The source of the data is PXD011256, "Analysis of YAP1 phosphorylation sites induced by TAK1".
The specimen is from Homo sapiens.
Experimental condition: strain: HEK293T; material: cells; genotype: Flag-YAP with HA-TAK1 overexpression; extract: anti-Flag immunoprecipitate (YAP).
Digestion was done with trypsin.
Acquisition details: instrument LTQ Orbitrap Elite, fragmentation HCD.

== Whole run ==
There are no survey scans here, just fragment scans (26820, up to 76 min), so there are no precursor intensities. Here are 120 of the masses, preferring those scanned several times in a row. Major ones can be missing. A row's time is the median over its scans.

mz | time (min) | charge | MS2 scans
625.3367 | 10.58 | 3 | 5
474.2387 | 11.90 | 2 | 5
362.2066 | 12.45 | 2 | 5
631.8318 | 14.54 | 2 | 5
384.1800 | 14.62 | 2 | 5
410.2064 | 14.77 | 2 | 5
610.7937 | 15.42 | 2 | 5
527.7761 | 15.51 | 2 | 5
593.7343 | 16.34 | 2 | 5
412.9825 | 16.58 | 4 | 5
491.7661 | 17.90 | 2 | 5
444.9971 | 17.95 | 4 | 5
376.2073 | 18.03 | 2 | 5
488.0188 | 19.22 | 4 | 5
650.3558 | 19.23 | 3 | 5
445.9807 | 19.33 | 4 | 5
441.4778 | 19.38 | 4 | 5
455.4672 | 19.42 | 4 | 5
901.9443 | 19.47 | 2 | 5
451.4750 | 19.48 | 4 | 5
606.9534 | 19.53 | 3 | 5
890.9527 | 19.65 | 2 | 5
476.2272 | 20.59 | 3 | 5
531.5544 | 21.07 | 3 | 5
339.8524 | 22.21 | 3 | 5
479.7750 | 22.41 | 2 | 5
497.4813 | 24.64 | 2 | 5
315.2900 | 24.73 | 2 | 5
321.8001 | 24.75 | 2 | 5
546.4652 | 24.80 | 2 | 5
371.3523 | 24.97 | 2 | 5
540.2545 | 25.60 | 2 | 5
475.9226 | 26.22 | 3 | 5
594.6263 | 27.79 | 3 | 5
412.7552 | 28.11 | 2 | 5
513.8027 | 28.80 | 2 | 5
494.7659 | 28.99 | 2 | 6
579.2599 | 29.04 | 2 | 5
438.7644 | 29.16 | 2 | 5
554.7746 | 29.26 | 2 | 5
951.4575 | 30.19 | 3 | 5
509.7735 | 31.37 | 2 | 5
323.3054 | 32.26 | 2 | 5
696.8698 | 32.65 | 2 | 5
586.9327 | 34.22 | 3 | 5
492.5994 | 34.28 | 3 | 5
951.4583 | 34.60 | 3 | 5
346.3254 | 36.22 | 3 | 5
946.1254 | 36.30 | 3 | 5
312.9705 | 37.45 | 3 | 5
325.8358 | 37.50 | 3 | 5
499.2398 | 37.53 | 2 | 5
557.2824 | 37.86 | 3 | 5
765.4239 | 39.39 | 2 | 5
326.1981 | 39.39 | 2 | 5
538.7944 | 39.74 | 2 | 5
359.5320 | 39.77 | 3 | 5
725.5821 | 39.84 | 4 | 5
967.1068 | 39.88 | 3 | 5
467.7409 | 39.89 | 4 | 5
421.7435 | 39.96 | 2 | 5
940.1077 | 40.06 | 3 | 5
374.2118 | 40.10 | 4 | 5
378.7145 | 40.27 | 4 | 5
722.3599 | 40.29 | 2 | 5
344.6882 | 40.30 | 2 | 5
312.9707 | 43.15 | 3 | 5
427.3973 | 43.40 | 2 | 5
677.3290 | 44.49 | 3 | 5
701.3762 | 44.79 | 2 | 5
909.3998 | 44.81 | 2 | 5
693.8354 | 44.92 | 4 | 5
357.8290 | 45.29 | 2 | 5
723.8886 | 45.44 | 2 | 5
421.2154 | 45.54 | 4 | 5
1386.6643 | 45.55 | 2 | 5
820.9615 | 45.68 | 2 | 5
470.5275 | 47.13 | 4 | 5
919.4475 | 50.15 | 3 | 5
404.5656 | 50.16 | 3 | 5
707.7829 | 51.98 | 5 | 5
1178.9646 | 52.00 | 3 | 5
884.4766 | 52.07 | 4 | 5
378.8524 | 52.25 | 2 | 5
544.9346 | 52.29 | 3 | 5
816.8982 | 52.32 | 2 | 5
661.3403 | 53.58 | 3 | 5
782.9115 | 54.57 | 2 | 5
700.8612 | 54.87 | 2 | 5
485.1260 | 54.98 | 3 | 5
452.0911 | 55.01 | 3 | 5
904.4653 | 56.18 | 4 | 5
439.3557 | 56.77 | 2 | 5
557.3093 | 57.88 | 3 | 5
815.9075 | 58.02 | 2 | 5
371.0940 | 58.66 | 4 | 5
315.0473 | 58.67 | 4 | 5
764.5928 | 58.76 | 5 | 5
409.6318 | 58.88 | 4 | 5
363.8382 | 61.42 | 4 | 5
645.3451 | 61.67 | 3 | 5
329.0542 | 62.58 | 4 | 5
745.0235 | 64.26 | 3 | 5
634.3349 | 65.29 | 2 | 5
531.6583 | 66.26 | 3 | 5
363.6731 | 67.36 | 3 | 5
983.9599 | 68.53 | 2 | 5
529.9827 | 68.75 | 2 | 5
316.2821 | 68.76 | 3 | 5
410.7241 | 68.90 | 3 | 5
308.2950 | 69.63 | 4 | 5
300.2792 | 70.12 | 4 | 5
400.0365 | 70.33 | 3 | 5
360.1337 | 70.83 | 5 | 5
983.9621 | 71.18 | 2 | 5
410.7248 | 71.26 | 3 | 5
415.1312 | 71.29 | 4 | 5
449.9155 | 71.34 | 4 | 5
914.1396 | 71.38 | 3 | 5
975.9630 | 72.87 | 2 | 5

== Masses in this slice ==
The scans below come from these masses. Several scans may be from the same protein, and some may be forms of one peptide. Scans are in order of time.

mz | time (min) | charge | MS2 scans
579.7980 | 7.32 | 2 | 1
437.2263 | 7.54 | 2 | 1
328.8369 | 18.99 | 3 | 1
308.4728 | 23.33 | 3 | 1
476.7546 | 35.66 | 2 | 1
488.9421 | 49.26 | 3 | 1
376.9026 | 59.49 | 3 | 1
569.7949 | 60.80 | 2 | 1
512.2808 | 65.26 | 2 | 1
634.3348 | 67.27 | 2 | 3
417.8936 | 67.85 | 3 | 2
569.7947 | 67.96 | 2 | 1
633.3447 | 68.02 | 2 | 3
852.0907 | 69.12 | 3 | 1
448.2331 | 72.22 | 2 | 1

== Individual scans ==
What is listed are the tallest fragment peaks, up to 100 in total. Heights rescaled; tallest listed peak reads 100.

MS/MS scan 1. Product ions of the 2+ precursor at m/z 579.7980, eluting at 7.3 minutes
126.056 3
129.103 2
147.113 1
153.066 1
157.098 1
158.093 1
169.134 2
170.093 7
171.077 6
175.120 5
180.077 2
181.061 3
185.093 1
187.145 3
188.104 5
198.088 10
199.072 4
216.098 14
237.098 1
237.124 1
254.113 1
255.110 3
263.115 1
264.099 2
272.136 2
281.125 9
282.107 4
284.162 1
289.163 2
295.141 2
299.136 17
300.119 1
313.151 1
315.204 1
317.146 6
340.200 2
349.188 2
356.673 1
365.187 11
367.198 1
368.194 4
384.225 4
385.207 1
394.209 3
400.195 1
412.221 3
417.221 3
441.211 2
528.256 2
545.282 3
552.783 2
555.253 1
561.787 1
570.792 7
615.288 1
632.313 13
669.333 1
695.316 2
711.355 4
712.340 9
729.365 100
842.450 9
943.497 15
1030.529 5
Peak identities:
729.365,y6
299.136,b3-18
943.497,y8
216.098,b2
632.313,y5
365.187,y6^2
198.088,b2-18
712.340,y6-17
842.450,y7
570.792,p-18^2
317.146,b3
175.120,y1
1030.529,y9
188.104,a2
199.072,b2-17
711.355,y6-18
545.282,y4
412.221,b4-18
417.221,y3
289.163,y2
441.211,internal PSQQ
272.136,y2-17
295.141,internal PSQ-18
528.256,y4-17
615.288,y5-17
313.151,internal PSQ
185.093,internal PS
400.195,y3-17
158.093,y1-17
555.253,internal PSQQN
157.098,internal PS-28
300.119,b3-17
356.673,y6-17^2
Candidates, best first: {"QSTLPSQQNR": 0.99}

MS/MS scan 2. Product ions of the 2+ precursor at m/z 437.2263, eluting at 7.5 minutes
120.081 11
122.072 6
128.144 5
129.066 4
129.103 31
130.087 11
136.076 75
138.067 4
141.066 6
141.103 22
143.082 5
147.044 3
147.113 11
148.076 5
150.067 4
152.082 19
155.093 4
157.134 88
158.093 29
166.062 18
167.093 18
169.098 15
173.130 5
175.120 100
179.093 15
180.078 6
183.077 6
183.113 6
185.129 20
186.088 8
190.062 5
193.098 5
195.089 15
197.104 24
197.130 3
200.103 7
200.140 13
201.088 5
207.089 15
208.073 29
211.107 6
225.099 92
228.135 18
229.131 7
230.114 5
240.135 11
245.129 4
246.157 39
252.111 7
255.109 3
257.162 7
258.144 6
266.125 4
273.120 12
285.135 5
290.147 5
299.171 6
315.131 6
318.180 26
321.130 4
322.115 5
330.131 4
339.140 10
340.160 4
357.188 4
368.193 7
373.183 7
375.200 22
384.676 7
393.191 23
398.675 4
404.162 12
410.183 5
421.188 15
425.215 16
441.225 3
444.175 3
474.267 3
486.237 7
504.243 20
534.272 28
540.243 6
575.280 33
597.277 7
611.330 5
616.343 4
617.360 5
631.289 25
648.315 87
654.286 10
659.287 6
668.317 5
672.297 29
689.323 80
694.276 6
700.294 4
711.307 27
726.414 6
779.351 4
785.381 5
Peak identities:
175.120,y1
157.134,a2
689.323,y6
246.157,y2
575.280,y5
672.297,y6-17
158.093,y1-17
393.191,y7-17^2
375.200,y3
504.243,y4
185.129,b2
229.131,y2-17
486.237,y4-18
315.131,internal NAE
299.171,b3
785.381,y7-17
330.131,internal AEE
357.188,y3-18
444.175,internal NAEE
Candidates, best first: {"ALNAEEAR": 0.99}

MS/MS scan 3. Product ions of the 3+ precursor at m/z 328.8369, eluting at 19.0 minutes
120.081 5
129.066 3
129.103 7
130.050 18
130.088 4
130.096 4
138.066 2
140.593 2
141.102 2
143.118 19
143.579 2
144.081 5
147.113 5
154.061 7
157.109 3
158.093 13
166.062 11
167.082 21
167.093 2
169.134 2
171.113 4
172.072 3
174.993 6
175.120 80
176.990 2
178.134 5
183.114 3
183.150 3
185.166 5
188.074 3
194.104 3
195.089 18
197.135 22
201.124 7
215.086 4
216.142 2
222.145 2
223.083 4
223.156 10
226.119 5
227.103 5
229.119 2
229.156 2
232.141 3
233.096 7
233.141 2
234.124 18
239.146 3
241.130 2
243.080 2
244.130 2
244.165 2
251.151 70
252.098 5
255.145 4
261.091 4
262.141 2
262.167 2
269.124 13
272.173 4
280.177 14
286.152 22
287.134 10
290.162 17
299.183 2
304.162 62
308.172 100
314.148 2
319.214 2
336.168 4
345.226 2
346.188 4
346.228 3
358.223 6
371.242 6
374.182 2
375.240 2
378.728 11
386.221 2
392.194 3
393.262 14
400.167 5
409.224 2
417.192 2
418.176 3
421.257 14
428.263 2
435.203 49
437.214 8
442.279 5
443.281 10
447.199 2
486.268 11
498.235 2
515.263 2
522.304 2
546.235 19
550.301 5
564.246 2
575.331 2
Peak identities:
308.172,b3
175.120,y1
251.151,b2
304.162,y2
435.203,y3
286.152,y2-18
546.235,y4-18
143.118,internal GL-28
195.089,internal HG
290.162,b3-18
421.257,b4
280.177,a3
393.262,a4
158.093,y1-17
287.134,y2-17
223.156,a2
437.214,internal HGLE
233.096,internal EM-28
550.301,b5
261.091,internal EM
171.113,internal GL
157.109,y1-18
418.176,y3-17
233.141,b2-18
564.246,y4
522.304,a5
243.080,internal EM-18
417.192,y3-18
143.579,y2-18^2
167.093,internal HG-28
Candidates, best first: {"LHGLEMER": 0.99}

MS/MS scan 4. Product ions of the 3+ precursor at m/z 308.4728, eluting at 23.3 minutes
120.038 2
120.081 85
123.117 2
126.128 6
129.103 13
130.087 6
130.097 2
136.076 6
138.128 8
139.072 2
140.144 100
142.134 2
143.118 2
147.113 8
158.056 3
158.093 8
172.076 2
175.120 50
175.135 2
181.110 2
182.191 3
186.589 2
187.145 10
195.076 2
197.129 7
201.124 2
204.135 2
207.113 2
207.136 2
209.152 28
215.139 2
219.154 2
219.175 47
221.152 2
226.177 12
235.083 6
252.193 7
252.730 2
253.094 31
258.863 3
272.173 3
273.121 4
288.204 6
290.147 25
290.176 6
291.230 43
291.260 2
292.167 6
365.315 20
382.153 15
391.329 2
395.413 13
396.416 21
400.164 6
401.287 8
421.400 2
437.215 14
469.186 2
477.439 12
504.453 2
Peak identities:
120.081,imm F
175.120,y1
253.094,b2
290.147,y2
382.153,b3-18
437.215,y3
158.093,y1-17
235.083,b2-18
400.164,b3
273.121,y2-17
469.186,b4-18
Candidates, best first: {"HDFSFDR": 0.90}

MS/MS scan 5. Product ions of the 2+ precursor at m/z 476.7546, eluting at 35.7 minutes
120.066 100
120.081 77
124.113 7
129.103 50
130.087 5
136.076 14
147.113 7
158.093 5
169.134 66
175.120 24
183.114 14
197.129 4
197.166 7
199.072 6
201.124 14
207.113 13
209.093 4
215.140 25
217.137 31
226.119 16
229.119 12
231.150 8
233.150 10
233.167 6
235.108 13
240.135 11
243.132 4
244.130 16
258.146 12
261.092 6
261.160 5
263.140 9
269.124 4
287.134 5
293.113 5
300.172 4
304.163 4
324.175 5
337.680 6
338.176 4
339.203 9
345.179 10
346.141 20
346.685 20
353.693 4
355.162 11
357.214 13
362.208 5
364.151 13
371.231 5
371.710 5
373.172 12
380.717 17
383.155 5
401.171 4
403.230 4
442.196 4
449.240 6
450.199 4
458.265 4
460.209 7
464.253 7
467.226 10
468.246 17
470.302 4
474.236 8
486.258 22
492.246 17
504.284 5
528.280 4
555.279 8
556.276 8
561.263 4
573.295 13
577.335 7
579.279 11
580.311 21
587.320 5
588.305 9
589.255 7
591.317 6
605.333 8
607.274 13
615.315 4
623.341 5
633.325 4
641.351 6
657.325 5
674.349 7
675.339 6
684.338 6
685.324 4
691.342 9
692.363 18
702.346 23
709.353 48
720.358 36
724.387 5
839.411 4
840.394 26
Peak identities:
120.066,y1
120.081,imm F
720.358,b6
215.140,y2-18
702.346,b6-18
486.258,b4
346.141,internal ESF-18
692.363,a6
468.246,p-17^2
492.246,internal KESF
201.124,a2
357.214,b3
364.151,internal ESF
573.295,b5
373.172,internal DKE
229.119,b2
355.162,internal DKE-18
345.179,internal KES
233.150,y2
339.203,b3-18
555.279,b5-18
449.240,y4-18
724.387,y6
362.208,y3-18
839.411,y7
458.265,a4
353.693,y6-18^2
Candidates, best first: {"LDKESFLT": 0.99}

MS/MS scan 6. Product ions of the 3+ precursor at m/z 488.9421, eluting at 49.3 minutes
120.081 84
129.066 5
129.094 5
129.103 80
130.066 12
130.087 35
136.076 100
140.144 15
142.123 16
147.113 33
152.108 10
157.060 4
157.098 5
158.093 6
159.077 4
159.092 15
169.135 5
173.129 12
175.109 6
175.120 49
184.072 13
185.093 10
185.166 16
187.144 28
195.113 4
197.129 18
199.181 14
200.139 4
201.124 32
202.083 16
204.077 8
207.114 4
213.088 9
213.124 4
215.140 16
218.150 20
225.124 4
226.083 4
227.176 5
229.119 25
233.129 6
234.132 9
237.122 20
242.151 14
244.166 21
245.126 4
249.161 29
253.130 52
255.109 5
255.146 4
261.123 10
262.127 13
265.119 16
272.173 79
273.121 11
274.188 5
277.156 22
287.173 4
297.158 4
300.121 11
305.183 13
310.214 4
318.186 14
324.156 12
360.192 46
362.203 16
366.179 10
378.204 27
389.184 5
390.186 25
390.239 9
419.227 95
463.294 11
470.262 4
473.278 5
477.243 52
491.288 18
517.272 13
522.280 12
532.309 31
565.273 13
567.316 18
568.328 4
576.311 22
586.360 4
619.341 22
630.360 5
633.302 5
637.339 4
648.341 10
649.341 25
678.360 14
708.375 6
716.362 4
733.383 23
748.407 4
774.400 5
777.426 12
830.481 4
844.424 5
Peak identities:
136.076,imm Y
419.227,y5
129.103,y1-18
360.192,b3-18
130.087,y1-17
147.113,y1
201.124,y2-17
532.309,y6
187.144,a2
378.204,b3
733.383,y8
619.341,y7
218.150,y2
491.288,b4
197.129,b2-18
202.083,internal GGS
215.140,b2
362.203,y4
184.072,internal GGS-18
305.183,y3
463.294,a4
273.121,internal GGSA
390.239,internal YLL
473.278,b4-18
844.424,y9-17
200.139,y2-18
586.360,b5-18
716.362,y8-17
287.173,y3-18
Candidates, best first: {"LTYLLQNSLGGSAK": 0.99}

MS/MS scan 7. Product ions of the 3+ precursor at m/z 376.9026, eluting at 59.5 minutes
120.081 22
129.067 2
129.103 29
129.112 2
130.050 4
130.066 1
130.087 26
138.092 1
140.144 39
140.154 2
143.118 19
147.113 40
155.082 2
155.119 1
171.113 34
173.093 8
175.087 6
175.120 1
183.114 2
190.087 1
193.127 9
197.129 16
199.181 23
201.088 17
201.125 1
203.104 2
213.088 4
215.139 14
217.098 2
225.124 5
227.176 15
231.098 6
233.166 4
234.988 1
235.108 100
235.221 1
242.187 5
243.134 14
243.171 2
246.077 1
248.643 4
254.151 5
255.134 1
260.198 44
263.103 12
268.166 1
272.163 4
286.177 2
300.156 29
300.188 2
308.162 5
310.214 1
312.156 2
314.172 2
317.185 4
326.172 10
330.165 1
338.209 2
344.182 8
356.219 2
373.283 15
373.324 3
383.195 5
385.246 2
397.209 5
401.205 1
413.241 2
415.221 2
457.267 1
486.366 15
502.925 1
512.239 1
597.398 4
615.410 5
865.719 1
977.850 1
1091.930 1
Peak identities:
260.198,y2
147.113,y1
171.113,b2
300.156,b3
129.103,y1-18
130.087,y1-17
143.118,a2
373.283,y3
486.366,y4
326.172,internal EIT-18
344.182,internal EIT
615.410,y5
242.187,y2-18
272.163,a3
597.398,y5-18
385.246,a4
314.172,internal AEI
415.221,internal AEIT
413.241,b4
338.209,internal ELI-18
356.219,internal ELI
243.171,y2-17
457.267,internal ITEL
Candidates, best first: {"VAEITELILK": 0.99}

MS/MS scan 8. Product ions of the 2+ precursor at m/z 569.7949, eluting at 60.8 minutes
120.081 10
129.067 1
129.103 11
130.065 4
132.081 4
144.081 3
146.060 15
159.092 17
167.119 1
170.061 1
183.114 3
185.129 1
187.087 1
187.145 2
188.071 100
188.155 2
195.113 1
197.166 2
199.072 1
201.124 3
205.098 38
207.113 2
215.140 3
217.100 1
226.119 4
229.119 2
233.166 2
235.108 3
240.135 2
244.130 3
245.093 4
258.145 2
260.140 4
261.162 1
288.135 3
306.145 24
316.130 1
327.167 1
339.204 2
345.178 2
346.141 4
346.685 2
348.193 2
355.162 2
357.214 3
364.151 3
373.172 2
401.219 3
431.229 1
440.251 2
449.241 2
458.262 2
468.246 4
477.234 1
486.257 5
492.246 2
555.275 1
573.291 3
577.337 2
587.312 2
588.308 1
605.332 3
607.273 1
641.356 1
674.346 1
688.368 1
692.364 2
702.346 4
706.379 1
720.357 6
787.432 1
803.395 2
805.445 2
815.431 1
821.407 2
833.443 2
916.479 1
Compared with scan 5, the neutral mass is about 186.08 Da heavier. Shared peaks include scan 5's b2, b3, b4, b5 and b6. Shifted by that mass: that scan's y1 to 306.145 (y2 here).
Peak identities:
205.098,y1
306.145,y2
159.092,imm W
120.081,imm F
720.357,b6
486.257,b4
346.141,internal ESF-18
468.246,b4-18
702.346,b6-18
364.151,internal ESF
288.135,y2-18
357.214,b3
201.124,a2
401.219,y3-18
573.291,b5
229.119,b2
692.364,a6
833.443,b7
339.204,b3-18
355.162,internal DKE-18
373.172,internal DKE
449.241,internal SFLT
458.262,a4
348.193,internal SFL
492.246,internal KESF
805.445,a7
345.178,internal KES
327.167,internal KES-18
815.431,b7-18
477.234,internal ESFL
916.479,b8-18
555.275,b5-18
187.087,y1-18
Candidates, best first: {"LDKESFLTW": 0.99}

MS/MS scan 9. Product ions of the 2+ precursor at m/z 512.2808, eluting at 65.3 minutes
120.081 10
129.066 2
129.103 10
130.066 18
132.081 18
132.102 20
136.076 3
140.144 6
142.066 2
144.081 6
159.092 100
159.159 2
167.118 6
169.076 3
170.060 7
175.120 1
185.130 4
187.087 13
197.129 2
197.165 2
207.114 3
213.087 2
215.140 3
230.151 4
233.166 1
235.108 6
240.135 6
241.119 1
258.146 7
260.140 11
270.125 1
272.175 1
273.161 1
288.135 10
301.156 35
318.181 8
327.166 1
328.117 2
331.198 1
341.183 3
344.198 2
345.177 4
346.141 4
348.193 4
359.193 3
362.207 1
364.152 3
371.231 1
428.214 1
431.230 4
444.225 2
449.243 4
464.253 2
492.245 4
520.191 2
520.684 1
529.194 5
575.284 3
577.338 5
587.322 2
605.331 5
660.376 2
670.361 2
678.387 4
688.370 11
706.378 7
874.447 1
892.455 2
Peak identities:
159.092,imm W
132.102,y1
688.370,b6-18
260.140,internal TW-28
120.081,imm F
288.135,internal TW
318.181,y2
706.378,b6
258.146,b2
235.108,internal SF
240.135,b2-18
605.331,b5
577.338,a5
348.193,internal SFL
492.245,b4
346.141,internal ESF-18
678.387,a6
230.151,a2
449.243,internal SFLT
345.177,b3
364.152,internal ESF
215.140,internal LT
207.114,internal SF-28
464.253,a4
892.455,b7
197.129,internal LT-18
587.322,b5-18
344.198,internal FLT-18
874.447,b7-18
241.119,b2-17
270.125,internal TW-18
327.166,b3-18
362.207,internal FLT
Candidates, best first: {"KESFLTWL": 0.99}

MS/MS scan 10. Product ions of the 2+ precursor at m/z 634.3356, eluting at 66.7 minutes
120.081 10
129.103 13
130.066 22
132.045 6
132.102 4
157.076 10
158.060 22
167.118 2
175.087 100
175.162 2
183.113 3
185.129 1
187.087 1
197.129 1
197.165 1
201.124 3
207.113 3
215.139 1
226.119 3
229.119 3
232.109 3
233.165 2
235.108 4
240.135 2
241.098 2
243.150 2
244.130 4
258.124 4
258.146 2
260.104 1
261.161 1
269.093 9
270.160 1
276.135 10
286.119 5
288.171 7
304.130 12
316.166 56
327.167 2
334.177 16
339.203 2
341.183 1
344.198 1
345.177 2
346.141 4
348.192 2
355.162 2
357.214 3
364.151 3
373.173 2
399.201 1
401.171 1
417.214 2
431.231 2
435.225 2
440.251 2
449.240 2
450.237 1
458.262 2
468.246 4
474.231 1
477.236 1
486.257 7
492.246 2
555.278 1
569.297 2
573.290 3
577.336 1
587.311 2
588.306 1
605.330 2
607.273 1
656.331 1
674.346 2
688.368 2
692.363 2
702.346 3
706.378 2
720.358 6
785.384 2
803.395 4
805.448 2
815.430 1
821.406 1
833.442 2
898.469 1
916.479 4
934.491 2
Relative to scan 8, the neutral mass is about 129.08 Da heavier. The peaks in common include scan 8's b2, b3, b4, b5, b6 and b7. Shifted by that mass: that scan's y1 to 334.177 (y2 here), y2 to 435.225 (y3 here).
Peak identities:
316.166,y2-18
334.177,y2
120.081,imm F
486.257,b4
720.358,b6
916.479,b8-18
468.246,b4-18
132.102,y1
357.214,b3
702.346,b6-18
201.124,a2
573.290,b5
229.119,b2
692.363,a6
339.203,b3-18
435.225,y3
833.442,b7
458.262,a4
805.448,a7
934.491,b8
417.214,y3-18
555.278,b5-18
815.430,b7-18
Candidates, best first: {"LDKESFLTW[Oxidation]L": 0.90}

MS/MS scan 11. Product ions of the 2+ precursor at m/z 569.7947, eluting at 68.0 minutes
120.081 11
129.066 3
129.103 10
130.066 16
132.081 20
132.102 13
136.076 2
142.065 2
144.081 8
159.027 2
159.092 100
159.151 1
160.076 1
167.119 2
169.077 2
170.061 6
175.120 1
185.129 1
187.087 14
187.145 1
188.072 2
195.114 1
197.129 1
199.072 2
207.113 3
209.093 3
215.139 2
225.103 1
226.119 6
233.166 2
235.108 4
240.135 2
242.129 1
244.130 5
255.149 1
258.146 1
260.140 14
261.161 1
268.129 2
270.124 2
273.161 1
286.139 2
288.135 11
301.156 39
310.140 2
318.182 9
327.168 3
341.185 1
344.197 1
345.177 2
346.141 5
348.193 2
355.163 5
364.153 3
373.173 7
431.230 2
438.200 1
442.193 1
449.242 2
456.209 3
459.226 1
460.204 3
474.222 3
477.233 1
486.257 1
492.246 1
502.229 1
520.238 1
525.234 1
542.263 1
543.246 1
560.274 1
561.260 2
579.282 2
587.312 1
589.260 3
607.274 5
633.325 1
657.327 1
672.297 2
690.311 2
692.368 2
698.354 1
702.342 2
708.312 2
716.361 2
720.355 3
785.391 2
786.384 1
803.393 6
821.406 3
Against scan 9, the neutral mass is about 115.03 Da heavier. Recurring here: that scan's y1 and y2. Moved by the same mass: that scan's b2 to 373.173 (b3 here), b3 to 460.204 (b4 here), b4 to 607.274 (b5 here), b5 to 720.355 (b6 here), b6 to 821.406 (b7 here).
Peak identities:
159.092,imm W
260.140,internal TW-28
132.102,y1
288.135,internal TW
120.081,imm F
318.182,y2
373.173,b3
226.119,b2-18
803.393,b7-18
355.163,b3-18
244.130,b2
607.274,b5
346.141,internal ESF-18
235.108,internal SF
720.355,b6
821.406,b7
364.153,internal ESF
460.204,b4
207.113,internal SF-28
589.260,b5-18
215.139,internal LT
692.368,a6
240.135,internal KE-18
345.177,a3
270.124,internal TW-18
449.242,internal SFLT
579.282,a5
702.342,b6-18
348.193,internal SFL
233.166,internal FL-28
442.193,b4-18
258.146,internal KE
187.145,internal LT-28
197.129,internal LT-18
261.161,internal FL
492.246,internal KESF
477.233,internal ESFL
Candidates, best first: {"DKESFLTWL": 0.99}

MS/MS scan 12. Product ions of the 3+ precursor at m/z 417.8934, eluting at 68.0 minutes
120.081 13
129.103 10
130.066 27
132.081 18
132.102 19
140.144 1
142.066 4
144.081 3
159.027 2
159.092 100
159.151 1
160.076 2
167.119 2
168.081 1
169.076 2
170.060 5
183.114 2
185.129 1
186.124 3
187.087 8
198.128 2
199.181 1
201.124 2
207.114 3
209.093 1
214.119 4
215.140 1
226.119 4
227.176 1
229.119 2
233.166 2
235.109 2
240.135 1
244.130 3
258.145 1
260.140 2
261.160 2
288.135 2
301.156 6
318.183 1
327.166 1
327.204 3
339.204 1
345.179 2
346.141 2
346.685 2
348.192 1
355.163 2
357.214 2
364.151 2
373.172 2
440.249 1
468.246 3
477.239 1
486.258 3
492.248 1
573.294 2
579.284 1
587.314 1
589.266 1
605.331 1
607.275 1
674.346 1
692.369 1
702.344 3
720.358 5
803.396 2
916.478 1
Against scan 10, this peptide measures about 16.00 Da lighter. The peaks in common include scan 10's b2, b3, b4, b5, b6 and y1. Shifted by that mass: scan 10's y2 to 318.183.
Peak identities:
159.092,imm W
132.102,y1
120.081,imm F
720.358,b6
486.258,b4
244.130,internal DK
702.344,b6-18
207.114,internal SF-28
468.246,b4-18
346.141,internal ESF-18
260.140,internal TW-28
235.109,internal SF
355.163,internal DKE-18
373.172,internal DKE
364.151,internal ESF
573.294,b5
261.160,internal FL
357.214,b3
201.124,a2
233.166,internal FL-28
288.135,internal TW
345.179,internal KES
229.119,b2
215.140,internal LT
240.135,internal KE-18
692.369,a6
327.166,internal KES-18
477.239,internal ESFL
339.204,b3-18
492.248,internal KESF
258.145,internal KE
916.478,b8-18
348.192,internal SFL
318.183,y2
Candidates, best first: {"LDKESFLTWL": 0.99}

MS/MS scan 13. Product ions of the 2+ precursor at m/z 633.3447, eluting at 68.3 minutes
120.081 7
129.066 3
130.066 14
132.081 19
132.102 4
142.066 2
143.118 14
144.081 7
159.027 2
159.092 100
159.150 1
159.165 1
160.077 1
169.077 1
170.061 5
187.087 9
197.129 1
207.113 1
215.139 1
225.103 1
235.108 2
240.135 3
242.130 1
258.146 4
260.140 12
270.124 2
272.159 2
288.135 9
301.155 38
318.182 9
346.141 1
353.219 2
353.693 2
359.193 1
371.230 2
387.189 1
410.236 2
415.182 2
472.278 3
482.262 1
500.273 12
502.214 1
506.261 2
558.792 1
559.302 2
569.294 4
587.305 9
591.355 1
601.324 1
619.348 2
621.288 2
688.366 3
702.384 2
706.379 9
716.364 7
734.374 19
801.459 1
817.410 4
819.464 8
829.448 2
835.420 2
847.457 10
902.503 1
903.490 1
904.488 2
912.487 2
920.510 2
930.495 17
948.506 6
Peak identities:
159.092,imm W
734.374,b6
930.495,b8-18
260.140,internal TW-28
500.273,b4
847.457,b7
288.135,internal TW
318.182,y2
706.379,a6
587.305,b5
819.464,a7
120.081,imm F
716.364,b6-18
948.506,b8
569.294,b5-18
132.102,y1
258.146,internal D[Methyl]K
472.278,a4
353.219,b3-18
920.510,a8
371.230,b3
829.448,b7-18
270.124,internal TW-18
235.108,internal SF
558.792,b9-18^2
387.189,internal D[Methyl]KE
207.113,internal SF-28
482.262,b4-18
215.139,a2
Candidates, best first: {"LD[Methyl]KESFLTWL": 0.50, "LDK[Methyl]ESFLTWL": 0.40}

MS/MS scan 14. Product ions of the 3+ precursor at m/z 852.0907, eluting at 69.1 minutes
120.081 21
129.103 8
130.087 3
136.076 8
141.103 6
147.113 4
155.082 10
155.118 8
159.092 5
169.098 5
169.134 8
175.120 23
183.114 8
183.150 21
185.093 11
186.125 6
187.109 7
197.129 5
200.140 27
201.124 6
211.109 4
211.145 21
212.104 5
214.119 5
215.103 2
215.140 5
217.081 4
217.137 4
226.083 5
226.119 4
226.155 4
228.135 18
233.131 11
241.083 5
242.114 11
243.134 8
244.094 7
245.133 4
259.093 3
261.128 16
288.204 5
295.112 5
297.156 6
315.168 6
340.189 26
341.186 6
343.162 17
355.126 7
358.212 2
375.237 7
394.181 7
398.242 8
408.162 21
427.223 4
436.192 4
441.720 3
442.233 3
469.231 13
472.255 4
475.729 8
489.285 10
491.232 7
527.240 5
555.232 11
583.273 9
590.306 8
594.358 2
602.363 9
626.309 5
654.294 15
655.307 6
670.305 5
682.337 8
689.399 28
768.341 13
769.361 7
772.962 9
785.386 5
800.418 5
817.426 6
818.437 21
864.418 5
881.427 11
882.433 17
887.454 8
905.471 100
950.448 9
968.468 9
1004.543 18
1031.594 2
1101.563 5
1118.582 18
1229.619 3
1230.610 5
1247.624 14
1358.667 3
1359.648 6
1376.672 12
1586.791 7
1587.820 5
Peak identities:
905.471,y8
689.399,y6
200.140,internal NI-28
340.189,internal PLE
175.120,y1
120.081,imm F
818.437,y7
183.150,internal PL-28
211.145,internal PL
408.162,b3
1004.543,y9
1118.582,y10
228.135,internal NI
343.162,internal ENV
261.128,b2
654.294,b5
1247.624,y11
768.341,b6
469.231,internal PLEE
1376.672,y12
555.232,b4
881.427,b7
233.131,a2
185.093,internal SP
489.285,y4
950.448,b8-18
583.273,internal PLEEN
602.363,y5
968.468,b8
183.114,internal IS-18
590.306,b5-64
243.134,internal LE
887.454,y8-18
682.337,internal PLEENV
394.181,internal M[Oxidation]FV
1586.791,y14
375.237,y3
491.232,b4-64
187.109,internal VS
244.094,internal EN
297.156,internal NIS-18
201.124,internal IS
315.168,internal NIS
186.125,internal VN-28
1359.648,y12-17
817.426,b7-64
288.204,y2
1230.610,y11-17
527.240,a4
197.129,b2-64
169.098,internal VS-18
215.140,internal LE-28
241.083,internal EE-18
226.083,internal EN-18
800.418,y7-18
1101.563,y10-17
214.119,internal VN
785.386,y14-17^2
295.112,internal M[Oxidation]F
626.309,a5
427.223,internal SPLE
472.255,y4-17
217.081,internal SE
1358.667,y12-18
1229.619,y11-18
259.093,internal EE
358.212,y3-17
Candidates, best first: {"M[Oxidation]LM[Oxidation]FVNISPLEENVSESLNSLR": 0.99}

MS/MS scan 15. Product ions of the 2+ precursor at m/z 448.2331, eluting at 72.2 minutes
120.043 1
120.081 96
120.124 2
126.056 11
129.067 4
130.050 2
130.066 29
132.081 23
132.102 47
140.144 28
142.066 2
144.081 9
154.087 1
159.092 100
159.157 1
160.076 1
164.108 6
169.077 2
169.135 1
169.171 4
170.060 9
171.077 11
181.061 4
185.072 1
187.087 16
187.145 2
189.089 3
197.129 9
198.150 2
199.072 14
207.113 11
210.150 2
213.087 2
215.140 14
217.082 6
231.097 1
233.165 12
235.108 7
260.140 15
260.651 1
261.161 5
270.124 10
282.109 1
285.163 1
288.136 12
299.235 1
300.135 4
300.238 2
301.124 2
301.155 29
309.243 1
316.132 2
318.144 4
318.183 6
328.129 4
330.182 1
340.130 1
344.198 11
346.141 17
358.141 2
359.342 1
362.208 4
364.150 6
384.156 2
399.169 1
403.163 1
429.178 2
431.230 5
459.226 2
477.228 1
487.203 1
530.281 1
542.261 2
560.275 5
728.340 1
Compared with scan 9, the neutral mass is about 128.10 Da lighter. Shared peaks include that scan's y1 and y2. Moved by the same mass: that scan's b3 to 217.082 (b2 here), b4 to 364.150 (b3 here), b5 to 477.228 (b4 here).
Peak identities:
159.092,imm W
120.081,imm F
132.102,y1
346.141,b3-18
260.140,internal TW-28
215.140,internal LT
199.072,b2-18
288.136,internal TW
233.165,internal FL-28
207.113,internal SF-28
344.198,internal FLT-18
270.124,internal TW-18
197.129,internal LT-18
235.108,internal SF
318.183,y2
217.082,b2
364.150,b3
261.161,internal FL
560.275,b5-18
362.208,internal FLT
189.089,a2
187.145,internal LT-28
459.226,b4-18
477.228,b4
Candidates, best first: {"ESFLTWL": 0.95}

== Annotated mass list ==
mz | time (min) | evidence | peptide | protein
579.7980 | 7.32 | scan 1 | QSTLPSQQNR | YAP1
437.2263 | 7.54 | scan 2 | ALNAEEAR | SLU7
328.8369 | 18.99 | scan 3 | LHGLEMER | KIFC1
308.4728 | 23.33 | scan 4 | HDFSFDR | KIFC1
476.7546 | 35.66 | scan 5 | LDKESFLT | YAP1
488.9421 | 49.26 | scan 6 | LTYLLQNSLGGSAK | KIFC1
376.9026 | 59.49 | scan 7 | VAEITELILK | EXOSC9
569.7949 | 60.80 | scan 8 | LDKESFLTW | YAP1
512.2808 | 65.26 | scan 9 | KESFLTWL | YAP1
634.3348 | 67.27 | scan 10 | LDKESFLTW[Oxidation]L | YAP1
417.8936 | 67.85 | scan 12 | LDKESFLTWL | YAP1
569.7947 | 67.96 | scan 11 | DKESFLTWL | YAP1
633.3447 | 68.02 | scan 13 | LD[Methyl]KESFLTWL (site uncertain) | YAP1
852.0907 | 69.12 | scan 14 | M[Oxidation]LM[Oxidation]FVNISPLEENVSESLNSLR | KIFC1
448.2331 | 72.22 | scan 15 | ESFLTWL | YAP1

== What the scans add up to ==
- Scans 1, 5, 8, 9, 10, 11, 12, 13 and 15: 7 peptides of Transcriptional coactivator YAP1 (YAP1, P46937). These scans cover residues 431-440 and 495-504 of its 504 residues.
- Scans 3, 4, 6 and 14: 4 peptides of Kinesin-like protein KIFC1 (KIFC1, Q9BW19). These scans cover residues 290-297, 370-376 and 620-655 of its 673 residues.